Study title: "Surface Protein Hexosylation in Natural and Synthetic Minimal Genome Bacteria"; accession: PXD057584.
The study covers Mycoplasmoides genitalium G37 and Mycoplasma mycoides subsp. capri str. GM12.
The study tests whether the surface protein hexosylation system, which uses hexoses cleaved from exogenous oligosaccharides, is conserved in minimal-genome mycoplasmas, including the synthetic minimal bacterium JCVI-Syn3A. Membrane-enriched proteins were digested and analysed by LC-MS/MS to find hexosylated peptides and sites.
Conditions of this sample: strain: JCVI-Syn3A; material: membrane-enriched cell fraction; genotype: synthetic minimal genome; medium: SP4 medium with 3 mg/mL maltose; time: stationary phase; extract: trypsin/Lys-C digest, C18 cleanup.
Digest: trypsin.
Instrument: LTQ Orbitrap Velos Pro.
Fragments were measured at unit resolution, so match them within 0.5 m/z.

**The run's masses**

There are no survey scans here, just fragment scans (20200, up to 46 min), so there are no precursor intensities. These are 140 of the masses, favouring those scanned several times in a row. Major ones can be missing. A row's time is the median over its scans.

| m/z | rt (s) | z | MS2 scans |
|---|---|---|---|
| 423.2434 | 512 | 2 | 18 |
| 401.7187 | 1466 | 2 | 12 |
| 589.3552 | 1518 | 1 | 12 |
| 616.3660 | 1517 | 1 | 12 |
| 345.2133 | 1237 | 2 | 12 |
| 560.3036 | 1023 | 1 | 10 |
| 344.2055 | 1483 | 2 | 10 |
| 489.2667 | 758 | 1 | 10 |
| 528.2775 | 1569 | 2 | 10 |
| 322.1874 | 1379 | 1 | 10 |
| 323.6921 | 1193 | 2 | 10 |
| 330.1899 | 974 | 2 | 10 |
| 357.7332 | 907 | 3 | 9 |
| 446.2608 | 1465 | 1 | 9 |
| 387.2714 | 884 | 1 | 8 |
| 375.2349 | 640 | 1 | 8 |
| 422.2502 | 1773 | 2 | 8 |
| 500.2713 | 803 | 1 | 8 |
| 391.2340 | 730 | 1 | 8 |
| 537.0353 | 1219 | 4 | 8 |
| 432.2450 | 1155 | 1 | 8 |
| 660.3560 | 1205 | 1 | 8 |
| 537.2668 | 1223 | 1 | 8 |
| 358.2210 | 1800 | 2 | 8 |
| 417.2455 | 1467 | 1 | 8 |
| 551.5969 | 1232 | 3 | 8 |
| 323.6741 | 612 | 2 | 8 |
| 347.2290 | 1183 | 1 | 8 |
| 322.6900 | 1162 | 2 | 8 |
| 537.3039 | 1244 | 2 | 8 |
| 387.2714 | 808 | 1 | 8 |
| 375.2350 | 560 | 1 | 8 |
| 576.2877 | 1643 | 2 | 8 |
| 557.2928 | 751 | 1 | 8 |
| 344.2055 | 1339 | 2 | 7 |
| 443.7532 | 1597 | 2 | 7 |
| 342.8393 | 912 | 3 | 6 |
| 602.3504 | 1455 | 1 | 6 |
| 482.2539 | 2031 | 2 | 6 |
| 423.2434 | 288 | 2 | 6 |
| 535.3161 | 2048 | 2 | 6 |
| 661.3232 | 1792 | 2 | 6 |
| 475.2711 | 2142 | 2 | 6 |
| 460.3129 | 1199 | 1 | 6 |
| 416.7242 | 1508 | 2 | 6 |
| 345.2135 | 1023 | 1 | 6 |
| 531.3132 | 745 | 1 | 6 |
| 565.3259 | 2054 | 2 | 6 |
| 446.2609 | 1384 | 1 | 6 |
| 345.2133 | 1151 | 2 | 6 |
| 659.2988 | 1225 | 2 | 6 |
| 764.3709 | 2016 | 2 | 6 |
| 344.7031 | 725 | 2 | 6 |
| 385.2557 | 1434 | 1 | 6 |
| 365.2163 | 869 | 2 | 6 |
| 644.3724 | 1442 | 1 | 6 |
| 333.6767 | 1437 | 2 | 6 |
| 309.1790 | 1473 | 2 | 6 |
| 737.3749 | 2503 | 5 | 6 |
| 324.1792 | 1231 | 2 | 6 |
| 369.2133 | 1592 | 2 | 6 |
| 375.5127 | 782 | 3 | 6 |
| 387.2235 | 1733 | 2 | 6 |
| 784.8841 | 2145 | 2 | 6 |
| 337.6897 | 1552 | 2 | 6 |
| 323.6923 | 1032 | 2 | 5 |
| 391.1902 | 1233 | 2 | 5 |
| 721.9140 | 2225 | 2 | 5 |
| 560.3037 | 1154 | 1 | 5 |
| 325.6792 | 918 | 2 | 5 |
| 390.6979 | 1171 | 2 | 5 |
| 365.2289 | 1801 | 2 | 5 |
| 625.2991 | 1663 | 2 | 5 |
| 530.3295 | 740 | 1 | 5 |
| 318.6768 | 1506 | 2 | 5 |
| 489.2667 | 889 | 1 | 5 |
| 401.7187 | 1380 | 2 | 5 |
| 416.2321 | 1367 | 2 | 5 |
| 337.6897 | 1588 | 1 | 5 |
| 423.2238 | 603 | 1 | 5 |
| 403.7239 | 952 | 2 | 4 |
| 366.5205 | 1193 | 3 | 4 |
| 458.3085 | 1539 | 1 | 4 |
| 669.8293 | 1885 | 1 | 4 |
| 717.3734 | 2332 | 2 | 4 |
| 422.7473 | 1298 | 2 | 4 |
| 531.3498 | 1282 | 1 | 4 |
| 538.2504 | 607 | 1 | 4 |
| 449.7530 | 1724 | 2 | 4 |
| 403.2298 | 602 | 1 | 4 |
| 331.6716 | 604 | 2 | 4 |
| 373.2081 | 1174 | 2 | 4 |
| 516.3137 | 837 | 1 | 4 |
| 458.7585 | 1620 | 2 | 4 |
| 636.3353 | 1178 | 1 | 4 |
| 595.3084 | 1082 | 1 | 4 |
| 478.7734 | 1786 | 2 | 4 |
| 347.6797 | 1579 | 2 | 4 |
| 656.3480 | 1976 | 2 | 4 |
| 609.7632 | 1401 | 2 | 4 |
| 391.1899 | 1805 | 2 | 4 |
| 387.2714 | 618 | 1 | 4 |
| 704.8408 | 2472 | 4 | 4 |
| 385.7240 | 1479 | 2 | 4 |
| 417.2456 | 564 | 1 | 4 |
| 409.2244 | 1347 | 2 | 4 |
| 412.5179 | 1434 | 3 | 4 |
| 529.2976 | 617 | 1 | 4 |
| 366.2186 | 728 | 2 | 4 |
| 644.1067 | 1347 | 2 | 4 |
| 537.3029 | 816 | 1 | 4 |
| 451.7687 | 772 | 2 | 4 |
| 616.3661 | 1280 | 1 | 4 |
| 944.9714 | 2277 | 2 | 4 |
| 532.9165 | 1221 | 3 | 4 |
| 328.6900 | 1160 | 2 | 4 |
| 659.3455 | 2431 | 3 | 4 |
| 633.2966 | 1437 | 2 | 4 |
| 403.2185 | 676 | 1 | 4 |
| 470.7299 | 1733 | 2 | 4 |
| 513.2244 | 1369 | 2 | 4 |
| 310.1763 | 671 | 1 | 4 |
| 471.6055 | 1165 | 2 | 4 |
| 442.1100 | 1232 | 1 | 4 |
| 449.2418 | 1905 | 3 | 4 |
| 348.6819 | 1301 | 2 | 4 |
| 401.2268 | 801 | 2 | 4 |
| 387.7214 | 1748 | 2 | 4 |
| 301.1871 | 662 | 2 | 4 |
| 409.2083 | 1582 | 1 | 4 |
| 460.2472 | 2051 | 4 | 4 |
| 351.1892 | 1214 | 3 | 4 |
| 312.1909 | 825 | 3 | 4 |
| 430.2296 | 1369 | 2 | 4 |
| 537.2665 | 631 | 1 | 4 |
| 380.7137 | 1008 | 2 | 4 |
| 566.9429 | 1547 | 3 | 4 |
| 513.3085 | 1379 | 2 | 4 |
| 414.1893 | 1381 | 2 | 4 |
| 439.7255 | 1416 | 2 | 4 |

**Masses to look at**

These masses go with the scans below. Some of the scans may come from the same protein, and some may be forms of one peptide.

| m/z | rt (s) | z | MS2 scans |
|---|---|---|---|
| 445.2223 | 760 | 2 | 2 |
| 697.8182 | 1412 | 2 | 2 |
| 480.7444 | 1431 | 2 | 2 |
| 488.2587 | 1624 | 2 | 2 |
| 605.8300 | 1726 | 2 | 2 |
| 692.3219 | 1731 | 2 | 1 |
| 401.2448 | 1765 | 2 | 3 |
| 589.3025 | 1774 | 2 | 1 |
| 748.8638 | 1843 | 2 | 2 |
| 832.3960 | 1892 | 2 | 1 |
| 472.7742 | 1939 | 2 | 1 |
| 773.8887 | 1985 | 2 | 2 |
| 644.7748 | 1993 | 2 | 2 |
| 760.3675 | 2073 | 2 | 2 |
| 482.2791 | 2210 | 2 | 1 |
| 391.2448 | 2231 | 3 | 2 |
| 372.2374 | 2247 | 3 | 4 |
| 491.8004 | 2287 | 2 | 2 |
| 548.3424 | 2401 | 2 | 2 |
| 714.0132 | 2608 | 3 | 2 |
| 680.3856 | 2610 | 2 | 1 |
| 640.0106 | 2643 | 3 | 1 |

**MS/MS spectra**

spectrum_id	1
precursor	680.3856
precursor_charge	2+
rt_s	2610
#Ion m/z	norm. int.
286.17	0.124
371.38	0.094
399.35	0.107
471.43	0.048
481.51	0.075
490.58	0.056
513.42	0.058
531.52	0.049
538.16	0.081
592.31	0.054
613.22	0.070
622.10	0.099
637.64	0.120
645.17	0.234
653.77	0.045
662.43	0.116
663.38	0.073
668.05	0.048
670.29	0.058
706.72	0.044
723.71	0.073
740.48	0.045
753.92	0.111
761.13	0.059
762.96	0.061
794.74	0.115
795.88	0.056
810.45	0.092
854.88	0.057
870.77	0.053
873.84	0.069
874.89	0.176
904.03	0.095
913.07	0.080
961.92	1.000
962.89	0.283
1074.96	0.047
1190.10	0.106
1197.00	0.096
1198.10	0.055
Rank 1: GIDLPNIFTLTR
Estimated confidence: highly likely
From: Pyridine nucleotide-disulfide oxidoreductase family protein (TS59_1135, A0AAE2EIE4, Mycoplasma mycoides)
Labelled peaks: b3 (286.17), a4 or y3-H2O (371.38), b4 (399.35), y8++ (481.51), y4 (490.58), y9++ (538.16), y5 (637.64), b7-NH3 (706.72), b7 (723.71), b8 (870.77), y8 (961.92), y8 M+1 (962.89), y9 (1074.96), y10 (1190.10)

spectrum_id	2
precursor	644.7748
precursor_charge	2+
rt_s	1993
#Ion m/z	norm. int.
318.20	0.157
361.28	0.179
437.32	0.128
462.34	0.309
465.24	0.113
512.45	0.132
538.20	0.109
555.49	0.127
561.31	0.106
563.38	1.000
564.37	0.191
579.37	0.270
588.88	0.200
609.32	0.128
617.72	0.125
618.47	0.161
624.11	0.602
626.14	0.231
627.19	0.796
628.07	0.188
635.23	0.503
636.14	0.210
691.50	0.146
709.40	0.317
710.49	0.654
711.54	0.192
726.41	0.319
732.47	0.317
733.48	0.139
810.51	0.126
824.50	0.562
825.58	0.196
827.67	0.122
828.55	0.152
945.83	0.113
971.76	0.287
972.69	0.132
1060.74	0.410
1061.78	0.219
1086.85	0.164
Rank 1: SDDFNFTTGER
Estimated confidence: almost certain
From: Prolipoprotein (TS59_0547, A0AAE2JTH7, Mycoplasma mycoides)
Labelled peaks: b3 (318.20), y3 (361.28), a4 (437.32), y4 (462.34), b4 (465.24), b5-H2O (561.31), y5 (563.38), y5 M+1 (564.37), b5 (579.37), b6-NH3 (709.40), y6 (710.49), y6 M+1 (711.54), b6 (726.41), y7 (824.50), y7 M+1 (825.58)

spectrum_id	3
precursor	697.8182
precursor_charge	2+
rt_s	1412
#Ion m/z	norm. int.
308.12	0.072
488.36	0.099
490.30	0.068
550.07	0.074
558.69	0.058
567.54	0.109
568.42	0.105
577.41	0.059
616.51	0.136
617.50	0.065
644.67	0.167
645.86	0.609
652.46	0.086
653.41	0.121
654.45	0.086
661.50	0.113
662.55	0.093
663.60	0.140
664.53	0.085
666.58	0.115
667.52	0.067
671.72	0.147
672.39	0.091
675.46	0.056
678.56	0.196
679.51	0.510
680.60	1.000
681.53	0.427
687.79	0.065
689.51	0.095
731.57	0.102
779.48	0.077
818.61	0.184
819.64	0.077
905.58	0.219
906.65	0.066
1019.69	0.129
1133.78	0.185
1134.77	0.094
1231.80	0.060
Rank 1: FNNNSSDQNNLK
Estimated confidence: almost certain
From: FtsX-like permease family protein (TS59_0785, A0AAE2EI67, Mycoplasma mycoides)
Labelled peaks: y4 (488.36), b4 (490.30), y10++ (567.54), b5 (577.41), y5 (616.51), y5 M+1 (617.50), y6 (731.57), b7 (779.48), y7 (818.61), y7 M+1 (819.64), y8 (905.58), y8 M+1 (906.65), y9 (1019.69), y10 (1133.78), y10 M+1 (1134.77), b11-NH3 (1231.80)

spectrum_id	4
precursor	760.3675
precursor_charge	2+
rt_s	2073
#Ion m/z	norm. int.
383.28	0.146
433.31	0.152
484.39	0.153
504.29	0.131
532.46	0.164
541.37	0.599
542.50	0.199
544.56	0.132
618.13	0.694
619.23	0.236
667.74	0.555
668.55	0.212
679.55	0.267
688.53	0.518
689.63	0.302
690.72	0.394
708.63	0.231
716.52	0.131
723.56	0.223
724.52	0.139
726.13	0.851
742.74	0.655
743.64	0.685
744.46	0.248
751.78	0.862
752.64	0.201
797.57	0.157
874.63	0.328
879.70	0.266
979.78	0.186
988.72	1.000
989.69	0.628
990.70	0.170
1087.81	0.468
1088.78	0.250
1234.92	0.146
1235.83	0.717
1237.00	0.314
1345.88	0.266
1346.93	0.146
Rank 1: GEVFVNDAFGTAHR
Estimated confidence: almost certain
From: Phosphoglycerate kinase (pgk, P62415, Mycoplasma mycoides)
Labelled peaks: y3 (383.28), b4 (433.31), y4 (484.39), b5 (532.46), y5 (541.37), y5 M+1 (542.50), y10++ (544.56), y11++ (618.13), y12++ (667.74), y6 (688.53), y6 M+1 (689.63), precursor-H2O++ (751.78), y8 (874.63), b9 (979.78), y9 (988.72), y9 M+1 (989.69), y10 (1087.81), y10 M+1 (1088.78), y11 (1234.92), b13 (1345.88), b13 M+1 (1346.93)

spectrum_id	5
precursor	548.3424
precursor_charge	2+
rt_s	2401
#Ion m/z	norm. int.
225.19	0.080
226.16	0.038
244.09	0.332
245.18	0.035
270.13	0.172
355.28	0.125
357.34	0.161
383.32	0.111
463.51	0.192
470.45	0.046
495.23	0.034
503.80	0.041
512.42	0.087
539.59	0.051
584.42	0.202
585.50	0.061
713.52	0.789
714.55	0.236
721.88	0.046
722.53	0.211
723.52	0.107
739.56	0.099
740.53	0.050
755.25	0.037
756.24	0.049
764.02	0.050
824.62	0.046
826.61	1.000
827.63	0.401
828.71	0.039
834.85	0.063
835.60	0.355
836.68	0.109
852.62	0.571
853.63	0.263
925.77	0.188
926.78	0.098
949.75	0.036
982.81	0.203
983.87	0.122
Rank 1: IGVIENLLPK
Estimated confidence: almost certain
From: Phosphoglycerate kinase (pgk, P62415, Mycoplasma mycoides)
Labelled peaks: y2 (244.09), b3 (270.13), a4 (355.28), y3 (357.34), b4 (383.32), y8++ (463.51), y4 (470.45), b5 (512.42), precursor-H2O++ (539.59), y5 (584.42), y5 M+1 (585.50), y6 (713.52), y6 M+1 (714.55), b7-NH3 (722.53), b7-NH3 M+1 (723.52), b7 (739.56), b7 M+1 (740.53), a8 (824.62), y7 (826.61), y7 M+1 (827.63), b8-NH3 (835.60), b8-NH3 M+1 (836.68), b8 (852.62), b8 M+1 (853.63), y8 (925.77), y8 M+1 (926.78), b9 (949.75), y9 (982.81), y9 M+1 (983.87)

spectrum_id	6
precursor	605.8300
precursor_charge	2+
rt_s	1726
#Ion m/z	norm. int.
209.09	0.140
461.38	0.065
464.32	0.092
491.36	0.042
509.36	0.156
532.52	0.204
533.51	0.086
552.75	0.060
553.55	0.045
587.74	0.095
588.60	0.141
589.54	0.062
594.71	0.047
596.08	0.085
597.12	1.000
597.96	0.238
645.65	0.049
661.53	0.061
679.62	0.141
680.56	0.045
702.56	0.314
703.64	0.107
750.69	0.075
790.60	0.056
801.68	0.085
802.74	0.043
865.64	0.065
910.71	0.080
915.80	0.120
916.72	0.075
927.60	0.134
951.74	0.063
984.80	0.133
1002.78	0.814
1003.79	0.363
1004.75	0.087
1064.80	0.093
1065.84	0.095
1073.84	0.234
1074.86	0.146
Rank 1: HASNVGIASNIK
Estimated confidence: almost certain
From: Phosphoglycerate kinase (pgk, P62415, Mycoplasma mycoides)
Labelled peaks: b2 (209.09), y4 (461.38), b5-H2O (491.36), b5 (509.36), y5 (532.52), y5 M+1 (533.51), precursor-H2O++ (597.12), y6 (645.65), b7-H2O (661.53), b7 (679.62), b7 M+1 (680.56), y7 (702.56), y7 M+1 (703.64), b8 (750.69), y8 (801.68), y8 M+1 (802.74), y9 (915.80), y9 M+1 (916.72), b10 (951.74), y10-H2O (984.80), y10 (1002.78), y10 M+1 (1003.79), b11 (1064.80), y11 (1073.84), y11 M+1 (1074.86)

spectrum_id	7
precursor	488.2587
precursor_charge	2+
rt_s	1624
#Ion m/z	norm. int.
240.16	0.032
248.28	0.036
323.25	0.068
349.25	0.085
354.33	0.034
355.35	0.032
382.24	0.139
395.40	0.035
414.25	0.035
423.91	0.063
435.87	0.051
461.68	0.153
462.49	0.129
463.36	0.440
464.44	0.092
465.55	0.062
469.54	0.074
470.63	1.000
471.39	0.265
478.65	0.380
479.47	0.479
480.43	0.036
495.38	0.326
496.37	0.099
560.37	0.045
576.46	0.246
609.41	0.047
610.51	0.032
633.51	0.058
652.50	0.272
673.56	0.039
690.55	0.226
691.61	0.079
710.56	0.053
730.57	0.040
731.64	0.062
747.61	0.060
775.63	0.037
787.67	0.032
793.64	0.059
Rank 1: EGVNLNTTK
Estimated confidence: almost certain
From: ABC transporter family protein (TS59_0209, A0AAE2JT70, Mycoplasma mycoides)
Labelled peaks: y2 (248.28), y3 (349.25), b4-H2O (382.24), y7++ (395.40), y8++ (423.91), y4 (463.36), y4 M+1 (464.44), precursor-H2O++ (479.47), b5-H2O (495.38), y5 (576.46), b6-H2O (609.41), y6 (690.55), y6 M+1 (691.61), b7-H2O (710.56)

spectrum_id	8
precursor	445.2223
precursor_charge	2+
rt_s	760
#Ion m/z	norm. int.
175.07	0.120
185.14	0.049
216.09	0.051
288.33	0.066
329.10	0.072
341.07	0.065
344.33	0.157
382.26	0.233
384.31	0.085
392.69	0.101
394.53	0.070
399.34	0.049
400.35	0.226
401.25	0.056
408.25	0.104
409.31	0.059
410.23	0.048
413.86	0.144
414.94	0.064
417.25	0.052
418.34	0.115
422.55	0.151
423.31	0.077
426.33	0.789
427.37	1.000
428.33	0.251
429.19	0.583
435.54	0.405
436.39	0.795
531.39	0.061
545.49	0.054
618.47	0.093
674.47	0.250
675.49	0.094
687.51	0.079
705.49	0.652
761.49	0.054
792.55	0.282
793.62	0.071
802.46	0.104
Rank 1: PSSSLNER
Estimated confidence: almost certain
From: ABC transporter family protein (TS59_0209, A0AAE2JT70, Mycoplasma mycoides)
Labelled peaks: b2 (185.14), y6-H2O++ (344.33), y3-H2O (400.35), y3 (418.34), precursor-H2O++ (436.39), y4 (531.39), y5 (618.47), y6 (705.49), y7 (792.55), y7 M+1 (793.62)

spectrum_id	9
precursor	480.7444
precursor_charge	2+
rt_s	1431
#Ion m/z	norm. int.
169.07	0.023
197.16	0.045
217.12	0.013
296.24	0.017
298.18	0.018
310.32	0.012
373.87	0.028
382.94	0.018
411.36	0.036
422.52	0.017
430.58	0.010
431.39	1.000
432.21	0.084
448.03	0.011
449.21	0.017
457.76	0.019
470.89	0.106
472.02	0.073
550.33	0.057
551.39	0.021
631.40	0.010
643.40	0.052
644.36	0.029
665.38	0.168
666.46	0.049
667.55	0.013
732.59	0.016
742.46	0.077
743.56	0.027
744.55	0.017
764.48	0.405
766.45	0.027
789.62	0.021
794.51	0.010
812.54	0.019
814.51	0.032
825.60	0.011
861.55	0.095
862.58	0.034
Rank 1: VPVDTAC[Carbamidomethyl]AK
Estimated confidence: almost certain
From: Phosphoglycerate kinase (pgk, P62415, Mycoplasma mycoides)
Labelled peaks: b2 (197.16), y7-H2O++ (373.87), b4 (411.36), y8++ (431.39), y5 (550.33), y5 M+1 (551.39), y6 (665.38), y6 M+1 (666.46), y7 (764.48), b8 (814.51), y8 (861.55), y8 M+1 (862.58)

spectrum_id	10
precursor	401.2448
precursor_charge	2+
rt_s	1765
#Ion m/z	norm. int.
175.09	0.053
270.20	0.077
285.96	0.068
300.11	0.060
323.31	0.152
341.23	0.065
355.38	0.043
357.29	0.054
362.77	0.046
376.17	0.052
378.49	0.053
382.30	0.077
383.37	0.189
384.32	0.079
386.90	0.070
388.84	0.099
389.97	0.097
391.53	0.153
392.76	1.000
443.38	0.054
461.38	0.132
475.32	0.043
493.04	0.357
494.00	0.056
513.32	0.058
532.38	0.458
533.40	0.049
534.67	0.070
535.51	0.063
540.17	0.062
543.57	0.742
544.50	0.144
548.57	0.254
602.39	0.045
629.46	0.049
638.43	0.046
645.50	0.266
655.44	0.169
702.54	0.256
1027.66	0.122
Against scan 6, this peptide measures about 409.17 Da lighter. Recurring here: that scan's y4, y5, y6 and y7. Moved by the same mass: that scan's b7 to 270.20 (b3 here), b8 to 341.23 (b4 here), b11 to 655.44 (b7 here).
Rank 1: VGIASNIK
Estimated confidence: almost certain
From: Phosphoglycerate kinase (pgk, P62415, Mycoplasma mycoides)
Labelled peaks: b3 (270.20), b4-H2O or y6++ (323.31), b4 (341.23), y3-NH3 (357.29), y4-H2O (443.38), y4 (461.38), y5 (532.38), y5 M+1 (533.40), b7-NH3 (638.43), y6 (645.50), b7 (655.44), y7 (702.54)

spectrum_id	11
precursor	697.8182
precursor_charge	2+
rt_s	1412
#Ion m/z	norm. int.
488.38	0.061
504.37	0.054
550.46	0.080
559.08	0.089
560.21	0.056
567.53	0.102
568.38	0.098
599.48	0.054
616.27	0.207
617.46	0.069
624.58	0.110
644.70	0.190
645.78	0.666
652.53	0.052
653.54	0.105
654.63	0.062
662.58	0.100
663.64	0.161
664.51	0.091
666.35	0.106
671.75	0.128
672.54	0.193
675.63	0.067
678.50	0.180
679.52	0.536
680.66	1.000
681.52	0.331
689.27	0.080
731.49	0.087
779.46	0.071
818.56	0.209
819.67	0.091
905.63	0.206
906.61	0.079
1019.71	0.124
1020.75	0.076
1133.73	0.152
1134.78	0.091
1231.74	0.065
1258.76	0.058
Same precursor as scan 3 and at about the same time. Shared peaks include scan 3's y4, y5, y6, y7, y8, y9, y10 and y10++.
Rank 1: FNNNSSDQNNLK
Estimated confidence: almost certain
From: FtsX-like permease family protein (TS59_0785, A0AAE2EI67, Mycoplasma mycoides)
Labelled peaks: y4 (488.38), y10++ (567.53), y5-NH3 (599.48), y5 (616.27), y5 M+1 (617.46), y11++ (624.58), precursor-H2O++ (689.27), y6 (731.49), b7 (779.46), y7 (818.56), y7 M+1 (819.67), y8 (905.63), y8 M+1 (906.61), y9 (1019.71), y9 M+1 (1020.75), y10 (1133.73), y10 M+1 (1134.78), b11-NH3 (1231.74)

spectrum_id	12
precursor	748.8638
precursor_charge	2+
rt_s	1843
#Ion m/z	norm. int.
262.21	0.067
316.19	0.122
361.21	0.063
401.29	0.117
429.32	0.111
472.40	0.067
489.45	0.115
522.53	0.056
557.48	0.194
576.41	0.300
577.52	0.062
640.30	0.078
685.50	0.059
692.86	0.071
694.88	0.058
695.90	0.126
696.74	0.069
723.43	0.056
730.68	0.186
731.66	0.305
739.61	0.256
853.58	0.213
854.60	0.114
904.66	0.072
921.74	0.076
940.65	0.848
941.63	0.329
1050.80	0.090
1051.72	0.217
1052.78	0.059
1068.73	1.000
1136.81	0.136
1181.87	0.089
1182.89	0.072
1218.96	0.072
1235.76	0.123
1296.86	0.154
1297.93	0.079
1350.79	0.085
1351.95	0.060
Rank 1: ISDIQSNYSQVDK
Estimated confidence: almost certain
From: Prolipoprotein (TS59_0547, A0AAE2JTH7, Mycoplasma mycoides)
Labelled peaks: y2 (262.21), b3 (316.19), a4 (401.29), b4 (429.32), y4-NH3 (472.40), y4 (489.45), b5 (557.48), y5 (576.41), y5 M+1 (577.52), y6 (739.61), y7 (853.58), y7 M+1 (854.60), b8-NH3 (904.66), b8 (921.74), y8 (940.65), y8 M+1 (941.63), y9-H2O (1050.80), y9-NH3 (1051.72), y9-NH3 M+1 (1052.78), y9 (1068.73), b10 (1136.81), y10 (1181.87), y10 M+1 (1182.89), b11 (1235.76), y11 (1296.86), y11 M+1 (1297.93), b12 (1350.79), b12 M+1 (1351.95)

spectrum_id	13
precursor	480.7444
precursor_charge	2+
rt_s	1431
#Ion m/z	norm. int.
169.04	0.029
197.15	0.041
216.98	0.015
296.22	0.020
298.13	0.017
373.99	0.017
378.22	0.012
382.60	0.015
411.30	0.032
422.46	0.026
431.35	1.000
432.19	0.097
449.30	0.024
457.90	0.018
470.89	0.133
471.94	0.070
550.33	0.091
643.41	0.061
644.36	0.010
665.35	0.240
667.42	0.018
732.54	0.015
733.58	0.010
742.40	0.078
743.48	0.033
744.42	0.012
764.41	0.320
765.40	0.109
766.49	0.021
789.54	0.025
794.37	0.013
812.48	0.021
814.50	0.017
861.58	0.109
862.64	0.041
The same precursor as scan 9 and at about the same time. Shared peaks include that scan's b2, b4, y5, y6, y7, y8 and y8++.
Rank 1: VPVDTAC[Carbamidomethyl]AK
Estimated confidence: almost certain
From: Phosphoglycerate kinase (pgk, P62415, Mycoplasma mycoides)
Labelled peaks: a2 (169.04), b2 (197.15), b3 (296.22), y3 (378.22), b4 (411.30), y8-H2O++ (422.46), y8++ (431.35), y4 (449.30), y5 (550.33), y6 (665.35), y7 (764.41), y7 M+1 (765.40), y8 (861.58), y8 M+1 (862.64)

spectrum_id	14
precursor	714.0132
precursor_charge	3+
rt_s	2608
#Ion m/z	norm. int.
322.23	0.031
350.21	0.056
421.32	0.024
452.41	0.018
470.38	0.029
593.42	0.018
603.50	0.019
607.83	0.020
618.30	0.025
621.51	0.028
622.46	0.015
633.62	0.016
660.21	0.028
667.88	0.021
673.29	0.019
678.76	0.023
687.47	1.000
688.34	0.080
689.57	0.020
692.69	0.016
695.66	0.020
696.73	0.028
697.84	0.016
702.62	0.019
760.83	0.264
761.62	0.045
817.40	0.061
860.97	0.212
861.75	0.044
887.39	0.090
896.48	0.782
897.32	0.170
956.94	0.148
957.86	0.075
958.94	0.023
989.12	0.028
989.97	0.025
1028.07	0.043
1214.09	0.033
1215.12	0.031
Rank 1: YWASLGEVFVNDAFGTAHR
Estimated confidence: highly likely
From: Phosphoglycerate kinase (pgk, P62415, Mycoplasma mycoides)
Labelled peaks: a2 (322.23), b2 (350.21), b3 (421.32), b5 (621.51), b5 M+1 (622.46), y14++ (760.83), y17-H2O++ or y17-NH3++ (887.39), y18++ (989.12)

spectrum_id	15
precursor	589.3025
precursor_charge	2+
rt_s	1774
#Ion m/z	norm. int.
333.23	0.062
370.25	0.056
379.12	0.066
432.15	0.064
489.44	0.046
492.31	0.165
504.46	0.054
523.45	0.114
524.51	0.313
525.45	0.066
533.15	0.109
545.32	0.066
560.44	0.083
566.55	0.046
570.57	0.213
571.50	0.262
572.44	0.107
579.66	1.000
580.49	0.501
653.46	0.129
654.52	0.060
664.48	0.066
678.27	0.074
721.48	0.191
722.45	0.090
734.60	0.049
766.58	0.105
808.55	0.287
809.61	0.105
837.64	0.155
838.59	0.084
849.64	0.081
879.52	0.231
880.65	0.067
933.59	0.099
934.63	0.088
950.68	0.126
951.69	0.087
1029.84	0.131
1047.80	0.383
Rank 1: IGGAASGMTVASR
Estimated confidence: almost certain
From: Pyridine nucleotide-disulfide oxidoreductase family protein (TS59_1135, A0AAE2EIE4, Mycoplasma mycoides)
Labelled peaks: y3 (333.23), b5 (370.25), y11++ (504.46), y12++ or y5 (533.15), y6 (664.48), y7 (721.48), y7 M+1 (722.45), y8 (808.55), y8 M+1 (809.61), y9 (879.52), y9 M+1 (880.65), y10-NH3 (933.59), y10 (950.68), y10 M+1 (951.69)

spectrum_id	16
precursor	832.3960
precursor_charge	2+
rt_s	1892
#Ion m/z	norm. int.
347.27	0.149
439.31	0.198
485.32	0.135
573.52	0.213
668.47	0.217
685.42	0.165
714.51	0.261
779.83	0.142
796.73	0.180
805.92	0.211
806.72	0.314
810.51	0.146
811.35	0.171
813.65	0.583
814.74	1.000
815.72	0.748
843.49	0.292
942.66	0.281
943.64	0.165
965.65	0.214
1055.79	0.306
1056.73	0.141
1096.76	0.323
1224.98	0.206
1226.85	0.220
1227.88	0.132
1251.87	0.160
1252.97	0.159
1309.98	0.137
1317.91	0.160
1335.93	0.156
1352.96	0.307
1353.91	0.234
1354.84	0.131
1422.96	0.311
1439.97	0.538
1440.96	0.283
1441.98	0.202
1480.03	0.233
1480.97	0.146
Rank 1: SHSQQMNSFQAASLK
Estimated confidence: almost certain
From: Acyltransferase family protein (TS59_0635, A0AAE2EIV3, Mycoplasma mycoides)
Labelled peaks: y3 (347.27), b7 (813.65), y9 (965.65), y10 (1096.76), y11 (1224.98), b12 (1317.91), y12-NH3 (1335.93), y12 (1352.96), y12 M+1 (1353.91), y13-NH3 (1422.96), y13 (1439.97), y13 M+1 (1440.96)

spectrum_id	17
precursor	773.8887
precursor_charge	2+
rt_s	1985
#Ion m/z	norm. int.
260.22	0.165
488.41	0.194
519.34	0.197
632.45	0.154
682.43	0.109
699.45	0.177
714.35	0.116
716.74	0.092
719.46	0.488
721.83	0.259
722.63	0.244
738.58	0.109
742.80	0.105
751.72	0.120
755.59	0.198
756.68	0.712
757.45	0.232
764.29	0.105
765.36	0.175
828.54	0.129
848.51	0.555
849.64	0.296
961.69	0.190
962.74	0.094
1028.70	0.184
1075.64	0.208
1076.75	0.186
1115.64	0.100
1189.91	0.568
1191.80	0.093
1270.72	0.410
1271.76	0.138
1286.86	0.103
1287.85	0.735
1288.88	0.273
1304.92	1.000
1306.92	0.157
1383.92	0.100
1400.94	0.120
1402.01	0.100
Rank 1: NKDNNIESLSGDLK
Estimated confidence: almost certain
From: Prolipoprotein (TS59_0547, A0AAE2JTH7, Mycoplasma mycoides)
Labelled peaks: y2 (260.22), y5 (519.34), y6 (632.45), b6-NH3 (682.43), b6 (699.45), y7 (719.46), b7 (828.54), y8 (848.51), y8 M+1 (849.64), y9 (961.69), y9 M+1 (962.74), b9 (1028.70), y10 (1075.64), b10 (1115.64), y11 (1189.91), b12-NH3 (1270.72), b12-NH3 M+1 (1271.76), b12 (1287.85), b12 M+1 (1288.88), y12 (1304.92)

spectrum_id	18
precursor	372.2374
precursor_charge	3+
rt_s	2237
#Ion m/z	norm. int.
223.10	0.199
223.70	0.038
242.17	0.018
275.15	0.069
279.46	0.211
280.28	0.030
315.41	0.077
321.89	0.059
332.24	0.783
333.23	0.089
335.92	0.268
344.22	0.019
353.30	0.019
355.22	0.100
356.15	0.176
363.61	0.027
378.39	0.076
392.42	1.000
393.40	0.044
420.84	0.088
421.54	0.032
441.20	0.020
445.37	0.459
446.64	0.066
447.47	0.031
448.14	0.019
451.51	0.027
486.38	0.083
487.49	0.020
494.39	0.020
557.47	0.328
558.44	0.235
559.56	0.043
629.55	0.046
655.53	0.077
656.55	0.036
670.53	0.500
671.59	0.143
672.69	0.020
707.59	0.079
Rank 1: KPFIAILGGAK
Estimated confidence: almost certain
From: Phosphoglycerate kinase (pgk, P62415, Mycoplasma mycoides)
Labelled peaks: y5++ (223.10), y3 (275.15), b5++ (279.46), y7++ (315.41), y4 (332.24), b6++ (335.92), b3-H2O (355.22), b7++ (392.42), b8++ (420.84), y5 or y9++ (445.37), b4 (486.38), b4 M+1 (487.49), b5 (557.47), y7 (629.55), b6 (670.53), b6 M+1 (671.59)

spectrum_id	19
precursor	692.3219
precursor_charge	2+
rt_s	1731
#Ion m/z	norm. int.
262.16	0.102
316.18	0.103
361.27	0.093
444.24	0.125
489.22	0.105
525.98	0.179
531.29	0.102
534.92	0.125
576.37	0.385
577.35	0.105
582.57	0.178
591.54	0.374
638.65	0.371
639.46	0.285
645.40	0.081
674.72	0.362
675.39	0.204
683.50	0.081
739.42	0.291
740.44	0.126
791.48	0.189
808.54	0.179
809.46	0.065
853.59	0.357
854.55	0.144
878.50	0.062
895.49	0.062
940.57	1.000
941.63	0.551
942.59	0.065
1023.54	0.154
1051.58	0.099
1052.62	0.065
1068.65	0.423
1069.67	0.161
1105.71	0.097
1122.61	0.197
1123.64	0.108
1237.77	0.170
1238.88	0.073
Against scan 12, this peptide measures about 113.08 Da lighter. Recurring here: scan 12's y2, y4, y5, y6, y7, y8 and y9. Moved by the same mass: scan 12's b4 to 316.18 (b3 here), b5 to 444.24 (b4 here), b8 to 808.54 (b7 here), b10 to 1023.54 (b9 here), b11 to 1122.61 (b10 here).
Rank 1: SDIQSNYSQVDK
Estimated confidence: almost certain
From: Prolipoprotein (TS59_0547, A0AAE2JTH7, Mycoplasma mycoides)
Labelled peaks: y2 (262.16), b3 (316.18), y3 (361.27), b4 (444.24), y4 (489.22), y9-H2O++ (525.98), b5 (531.29), y9++ (534.92), y5 (576.37), y5 M+1 (577.35), y10-H2O++ (582.57), y10++ (591.54), b6 (645.40), precursor-H2O++ (683.50), y6 (739.42), y6 M+1 (740.44), b7-NH3 (791.48), b7 (808.54), b7 M+1 (809.46), y7 (853.59), y7 M+1 (854.55), b8-NH3 (878.50), b8 (895.49), y8 (940.57), y8 M+1 (941.63), b9 (1023.54), y9-NH3 (1051.58), y9-NH3 M+1 (1052.62), y9 (1068.65), y9 M+1 (1069.67), b10-NH3 (1105.71), b10 (1122.61), b10 M+1 (1123.64), b11 (1237.77), b11 M+1 (1238.88)

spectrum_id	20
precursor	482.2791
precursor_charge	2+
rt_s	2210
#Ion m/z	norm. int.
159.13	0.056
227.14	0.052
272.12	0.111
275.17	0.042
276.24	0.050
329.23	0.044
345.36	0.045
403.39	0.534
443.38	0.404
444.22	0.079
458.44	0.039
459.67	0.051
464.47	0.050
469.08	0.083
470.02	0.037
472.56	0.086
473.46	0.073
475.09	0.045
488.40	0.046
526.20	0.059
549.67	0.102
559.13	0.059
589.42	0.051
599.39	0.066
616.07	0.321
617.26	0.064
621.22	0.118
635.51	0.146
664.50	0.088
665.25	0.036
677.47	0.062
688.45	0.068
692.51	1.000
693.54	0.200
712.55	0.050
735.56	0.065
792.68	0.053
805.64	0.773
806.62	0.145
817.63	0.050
Rank 1: SAIGFLVEK
Estimated confidence: almost certain
From: Phosphoglycerate kinase (pgk, P62415, Mycoplasma mycoides)
Labelled peaks: b2 (159.13), b3 (272.12), y2 (276.24), b4 (329.23), y7++ (403.39), b5-H2O (458.44), y4 (488.40), b6 (589.42), y5 (635.51), b7 (688.45), y6 (692.51), y6 M+1 (693.54), y7 (805.64), y7 M+1 (806.62), b8 (817.63)

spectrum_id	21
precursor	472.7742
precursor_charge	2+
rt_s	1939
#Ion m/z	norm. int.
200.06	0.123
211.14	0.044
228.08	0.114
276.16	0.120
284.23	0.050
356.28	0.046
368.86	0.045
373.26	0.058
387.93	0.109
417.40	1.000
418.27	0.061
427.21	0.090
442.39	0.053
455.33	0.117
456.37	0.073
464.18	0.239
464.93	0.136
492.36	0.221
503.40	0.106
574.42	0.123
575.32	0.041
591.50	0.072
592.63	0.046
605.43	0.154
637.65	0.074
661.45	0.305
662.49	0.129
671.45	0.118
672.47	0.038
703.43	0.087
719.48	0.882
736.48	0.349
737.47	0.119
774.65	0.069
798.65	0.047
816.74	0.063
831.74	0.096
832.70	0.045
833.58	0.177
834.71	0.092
Rank 1: LGISAIQDK
Estimated confidence: almost certain
From: Phosphoglycerate kinase (pgk, P62415, Mycoplasma mycoides)
Labelled peaks: b3 (284.23), y3-NH3 (373.26), y7++ (387.93), b5 (442.39), precursor-H2O++ (464.18), y4 (503.40), y5 (574.42), y5 M+1 (575.32), y6 (661.45), y6 M+1 (662.49), y7 (774.65), b8 (798.65), y8 (831.74), y8 M+1 (832.70)

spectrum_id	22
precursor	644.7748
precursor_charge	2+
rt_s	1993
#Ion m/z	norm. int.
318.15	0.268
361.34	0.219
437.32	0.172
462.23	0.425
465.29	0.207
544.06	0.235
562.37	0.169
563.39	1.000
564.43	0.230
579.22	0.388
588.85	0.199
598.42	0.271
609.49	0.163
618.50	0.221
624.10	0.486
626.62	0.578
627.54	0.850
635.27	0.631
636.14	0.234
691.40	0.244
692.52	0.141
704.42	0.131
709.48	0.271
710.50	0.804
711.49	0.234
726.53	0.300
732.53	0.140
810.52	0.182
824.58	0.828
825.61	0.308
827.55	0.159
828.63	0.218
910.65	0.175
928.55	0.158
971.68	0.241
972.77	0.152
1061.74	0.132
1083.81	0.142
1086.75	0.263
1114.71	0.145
The same precursor as scan 2 and at about the same time. The peaks in common include scan 2's b4, b5, b6, y3, y4, y5, y6 and y7.
Rank 1: SDDFNFTTGER
Estimated confidence: almost certain
From: Prolipoprotein (TS59_0547, A0AAE2JTH7, Mycoplasma mycoides)
Labelled peaks: b3 (318.15), y3 (361.34), a4 (437.32), y4 (462.23), b4 (465.29), y9++ (544.06), b5-NH3 (562.37), y5 (563.39), y5 M+1 (564.43), b5 (579.22), b6-NH3 (709.48), y6 (710.50), y6 M+1 (711.49), b6 (726.53), b7-NH3 (810.52), y7 (824.58), y7 M+1 (825.61), b7 (827.55), b8 (928.55), y8 (971.68), y8 M+1 (972.77), y9 (1086.75), b10 (1114.71)

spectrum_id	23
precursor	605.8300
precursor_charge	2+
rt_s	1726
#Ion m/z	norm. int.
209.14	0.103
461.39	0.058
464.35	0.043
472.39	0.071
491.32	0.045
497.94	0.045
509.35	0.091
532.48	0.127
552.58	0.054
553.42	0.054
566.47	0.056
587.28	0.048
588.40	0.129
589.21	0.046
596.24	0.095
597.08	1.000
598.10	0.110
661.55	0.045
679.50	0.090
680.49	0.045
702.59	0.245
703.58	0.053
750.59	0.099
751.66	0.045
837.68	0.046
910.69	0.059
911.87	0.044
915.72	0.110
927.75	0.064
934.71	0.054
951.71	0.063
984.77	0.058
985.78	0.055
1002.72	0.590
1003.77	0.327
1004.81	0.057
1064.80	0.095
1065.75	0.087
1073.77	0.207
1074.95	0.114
Same precursor as scan 6 and at about the same time. Recurring here: scan 6's b10, b11, y4, y5, y7, y9, y10 and y11.
Rank 1: HASNVGIASNIK
Estimated confidence: almost certain
From: Phosphoglycerate kinase (pgk, P62415, Mycoplasma mycoides)
Labelled peaks: b2 (209.14), y4 (461.39), b5-H2O (491.32), b5 (509.35), y5 (532.48), b6 (566.47), precursor-H2O++ (597.08), b7-H2O (661.55), b7 (679.50), b7 M+1 (680.49), y7 (702.59), y7 M+1 (703.58), b8 (750.59), b8 M+1 (751.66), b9 (837.68), y9 (915.72), b10-NH3 (934.71), b10 (951.71), y10-H2O (984.77), y10 (1002.72), y10 M+1 (1003.77), b11 (1064.80), y11 (1073.77), y11 M+1 (1074.95)

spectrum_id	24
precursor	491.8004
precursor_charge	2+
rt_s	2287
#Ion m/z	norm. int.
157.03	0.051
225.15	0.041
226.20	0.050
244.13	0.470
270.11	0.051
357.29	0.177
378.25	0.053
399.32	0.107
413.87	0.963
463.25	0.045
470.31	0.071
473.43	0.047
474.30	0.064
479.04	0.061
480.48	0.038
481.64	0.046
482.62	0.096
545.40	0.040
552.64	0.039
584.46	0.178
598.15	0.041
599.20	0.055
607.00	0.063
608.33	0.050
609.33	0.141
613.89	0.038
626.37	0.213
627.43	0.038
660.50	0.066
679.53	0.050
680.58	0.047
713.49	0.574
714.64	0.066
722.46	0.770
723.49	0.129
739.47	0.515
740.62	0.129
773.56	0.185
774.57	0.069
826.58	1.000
Relative to scan 5, the neutral mass is about 113.08 Da lighter. Shared peaks include that scan's y2, y3, y4, y5, y6 and y7. Moved by the same mass: that scan's b3 to 157.03 (b2 here), b4 to 270.11 (b3 here), b5 to 399.32 (b4 here), b7 to 626.37 (b6 here), b8 to 739.47 (b7 here).
Rank 1: GVIENLLPK
Estimated confidence: almost certain
From: Phosphoglycerate kinase (pgk, P62415, Mycoplasma mycoides)
Labelled peaks: b2 (157.03), y2-H2O (226.20), y2 (244.13), b3 (270.11), y3 (357.29), b4 (399.32), y7++ (413.87), y4 (470.31), precursor-H2O++ (482.62), y5 (584.46), b6-H2O (608.33), b6-NH3 (609.33), b6 (626.37), b6 M+1 (627.43), y6 (713.49), y6 M+1 (714.64), b7-NH3 (722.46), b7-NH3 M+1 (723.49), b7 (739.47), b7 M+1 (740.62), y7 (826.58)

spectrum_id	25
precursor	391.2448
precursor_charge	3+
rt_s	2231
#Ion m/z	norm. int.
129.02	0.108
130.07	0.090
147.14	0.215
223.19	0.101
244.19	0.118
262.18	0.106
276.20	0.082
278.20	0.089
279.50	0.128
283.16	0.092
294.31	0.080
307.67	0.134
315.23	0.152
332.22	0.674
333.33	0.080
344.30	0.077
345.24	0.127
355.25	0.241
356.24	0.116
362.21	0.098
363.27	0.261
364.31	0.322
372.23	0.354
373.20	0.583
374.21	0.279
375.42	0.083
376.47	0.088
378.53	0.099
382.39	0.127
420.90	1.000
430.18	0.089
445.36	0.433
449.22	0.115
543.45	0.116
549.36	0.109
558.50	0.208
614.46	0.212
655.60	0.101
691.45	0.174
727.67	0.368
Rank 1: [Carbamidomethyl]-KPFIAILGGAK
Estimated confidence: less likely
Alternative assignments: K[Carbamidomethyl]PFIAILGGAK - less likely
From: Phosphoglycerate kinase (pgk, P62415, Mycoplasma mycoides), if the peptide is right
Labelled peaks under the best match: y1 (147.14), y5++ (223.19), b2 (283.16), b5++ (307.67), y7++ or y4-NH3 (315.23), y4 (332.22), b6++ (364.31), y8++ (372.23), b7++ (420.90), b3 (430.18), y5 or y9++ (445.36), b8++ (449.22), b4 (543.45), y6 (558.50), b5 (614.46), b6 (727.67)

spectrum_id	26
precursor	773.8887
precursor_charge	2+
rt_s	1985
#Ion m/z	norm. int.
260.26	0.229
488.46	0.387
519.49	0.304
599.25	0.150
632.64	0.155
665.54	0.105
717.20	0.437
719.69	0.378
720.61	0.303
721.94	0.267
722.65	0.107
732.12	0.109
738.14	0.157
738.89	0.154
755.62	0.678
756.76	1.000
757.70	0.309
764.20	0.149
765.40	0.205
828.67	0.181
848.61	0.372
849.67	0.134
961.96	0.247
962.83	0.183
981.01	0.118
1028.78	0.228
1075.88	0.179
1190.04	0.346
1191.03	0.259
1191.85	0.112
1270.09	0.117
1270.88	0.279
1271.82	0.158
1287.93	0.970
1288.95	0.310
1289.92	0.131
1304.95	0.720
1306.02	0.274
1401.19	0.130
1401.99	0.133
The same precursor as scan 17 and at about the same time. The peaks in common include that scan's y5, y6, y7, y8, y9, y10, y11 and y12.
Rank 1: NKDNNIESLSGDLK
Estimated confidence: almost certain
From: Prolipoprotein (TS59_0547, A0AAE2JTH7, Mycoplasma mycoides)
Labelled peaks: y2 (260.26), y5 (519.49), y6 (632.64), y13++ (717.20), y7 (719.69), b7 (828.67), y8 (848.61), y8 M+1 (849.67), y9 (961.96), y9 M+1 (962.83), b9 (1028.78), y10 (1075.88), y11 (1190.04), y11 M+1 (1191.03), b12-NH3 (1270.88), b12-NH3 M+1 (1271.82), b12 (1287.93), b12 M+1 (1288.95), y12 (1304.95), y12 M+1 (1306.02)

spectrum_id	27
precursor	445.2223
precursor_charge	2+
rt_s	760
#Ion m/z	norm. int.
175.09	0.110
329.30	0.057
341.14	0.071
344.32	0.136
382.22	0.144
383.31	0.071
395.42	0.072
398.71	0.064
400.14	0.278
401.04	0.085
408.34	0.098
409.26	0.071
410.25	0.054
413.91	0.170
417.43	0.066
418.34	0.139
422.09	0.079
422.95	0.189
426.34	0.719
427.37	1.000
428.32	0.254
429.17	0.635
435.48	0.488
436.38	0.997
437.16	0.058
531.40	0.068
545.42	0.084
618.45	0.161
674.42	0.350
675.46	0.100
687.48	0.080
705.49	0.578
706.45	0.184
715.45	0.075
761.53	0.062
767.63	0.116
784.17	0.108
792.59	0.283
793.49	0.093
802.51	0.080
Same precursor as scan 8 and at about the same time. Shared peaks include scan 8's y3, y4, y5, y6 and y7.
Rank 1: PSSSLNER
Estimated confidence: almost certain
From: ABC transporter family protein (TS59_0209, A0AAE2JT70, Mycoplasma mycoides)
Labelled peaks: y1 (175.09), b4-H2O (341.14), y6-H2O++ (344.32), y3 (418.34), precursor-H2O++ (436.38), y4 (531.40), y5 (618.45), y6-H2O or a7 (687.48), y6 (705.49), y6 M+1 (706.45), b7 (715.45), y7 (792.59), y7 M+1 (793.49)

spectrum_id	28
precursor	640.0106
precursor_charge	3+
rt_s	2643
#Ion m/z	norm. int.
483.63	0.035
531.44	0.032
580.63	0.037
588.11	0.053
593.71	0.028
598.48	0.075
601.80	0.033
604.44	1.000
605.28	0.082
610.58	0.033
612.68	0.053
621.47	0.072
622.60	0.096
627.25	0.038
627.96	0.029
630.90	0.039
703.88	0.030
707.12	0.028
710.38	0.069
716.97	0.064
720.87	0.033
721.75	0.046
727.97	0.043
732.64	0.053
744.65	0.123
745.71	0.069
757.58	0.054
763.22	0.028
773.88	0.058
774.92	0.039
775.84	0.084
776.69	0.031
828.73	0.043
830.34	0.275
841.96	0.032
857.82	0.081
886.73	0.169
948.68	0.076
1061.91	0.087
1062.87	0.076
Rank 1: VFDQEITDLLEQNLIK
Estimated confidence: highly likely
From: Pyridine nucleotide-disulfide oxidoreductase family protein (TS59_1135, A0AAE2EIE4, Mycoplasma mycoides)
Labelled peaks: b10++ (588.11), b6 (732.64), y6 (744.65), y6 M+1 (745.71), b14++ (830.34), y7 (857.82), b15++ (886.73), b8 (948.68), b9 (1061.91)

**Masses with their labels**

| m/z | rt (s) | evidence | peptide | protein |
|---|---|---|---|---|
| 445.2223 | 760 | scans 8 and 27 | PSSSLNER | ABC transporter family protein (A0AAE2JT70) |
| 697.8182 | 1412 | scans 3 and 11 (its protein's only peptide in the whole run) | FNNNSSDQNNLK | FtsX-like permease family protein (A0AAE2EI67) (rests on one peptide) |
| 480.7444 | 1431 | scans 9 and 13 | VPVDTAC[Carbamidomethyl]AK | pgk |
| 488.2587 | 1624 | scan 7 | EGVNLNTTK | ABC transporter family protein (A0AAE2JT70) |
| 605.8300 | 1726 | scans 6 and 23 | HASNVGIASNIK | pgk |
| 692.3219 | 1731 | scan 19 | SDIQSNYSQVDK | Prolipoprotein (A0AAE2JTH7) |
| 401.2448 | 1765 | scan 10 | VGIASNIK | pgk |
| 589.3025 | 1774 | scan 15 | IGGAASGMTVASR | Pyridine nucleotide-disulfide oxidoreductase family protein (A0AAE2EIE4) |
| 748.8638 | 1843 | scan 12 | ISDIQSNYSQVDK | Prolipoprotein (A0AAE2JTH7) |
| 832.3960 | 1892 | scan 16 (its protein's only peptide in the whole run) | SHSQQMNSFQAASLK | Acyltransferase family protein (A0AAE2EIV3) (rests on one peptide) |
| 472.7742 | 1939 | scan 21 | LGISAIQDK | pgk |
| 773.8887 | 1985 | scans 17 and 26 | NKDNNIESLSGDLK | Prolipoprotein (A0AAE2JTH7) |
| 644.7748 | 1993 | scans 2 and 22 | SDDFNFTTGER | Prolipoprotein (A0AAE2JTH7) |
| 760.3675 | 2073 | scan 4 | GEVFVNDAFGTAHR | pgk |
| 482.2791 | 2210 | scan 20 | SAIGFLVEK | pgk |
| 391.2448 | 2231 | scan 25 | [Carbamidomethyl]-KPFIAILGGAK (only a guess) | pgk, if the peptide is right |
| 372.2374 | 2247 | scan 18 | KPFIAILGGAK | pgk |
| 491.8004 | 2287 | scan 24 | GVIENLLPK | pgk |
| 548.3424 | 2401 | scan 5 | IGVIENLLPK | pgk |
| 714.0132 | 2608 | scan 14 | YWASLGEVFVNDAFGTAHR | pgk |
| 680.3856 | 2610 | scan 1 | GIDLPNIFTLTR | Pyridine nucleotide-disulfide oxidoreductase family protein (A0AAE2EIE4) |
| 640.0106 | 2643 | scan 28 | VFDQEITDLLEQNLIK | Pyridine nucleotide-disulfide oxidoreductase family protein (A0AAE2EIE4) |

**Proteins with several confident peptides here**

- Scans 1, 15 and 28: 3 peptides of Pyridine nucleotide-disulfide oxidoreductase family protein (TS59_1135, A0AAE2EIE4, Mycoplasma mycoides). These scans cover residues 6-18, 120-131 and 186-201 of its 447 residues.
- Scans 2, 12, 17, 19, 22 and 26: 4 peptides of Prolipoprotein (TS59_0547, A0AAE2JTH7, Mycoplasma mycoides). These scans cover residues 51-61, 337-349 and 427-440 of its 717 residues.
- Scans 4, 5, 6, 9, 10, 13, 14, 18, 20, 21, 23 and 24: 10 peptides of Phosphoglycerate kinase (pgk, P62415, Mycoplasma mycoides). These scans cover residues 145-163, 165-176, 178-186, 200-210, 215-224, 272-280 and 396-404 of its 404 residues. Scan 25 may belong here too.
- Scans 7, 8 and 27: 2 peptides of ABC transporter family protein (TS59_0209, A0AAE2JT70, Mycoplasma mycoides). These scans cover residues 149-157 and 370-377 of its 622 residues.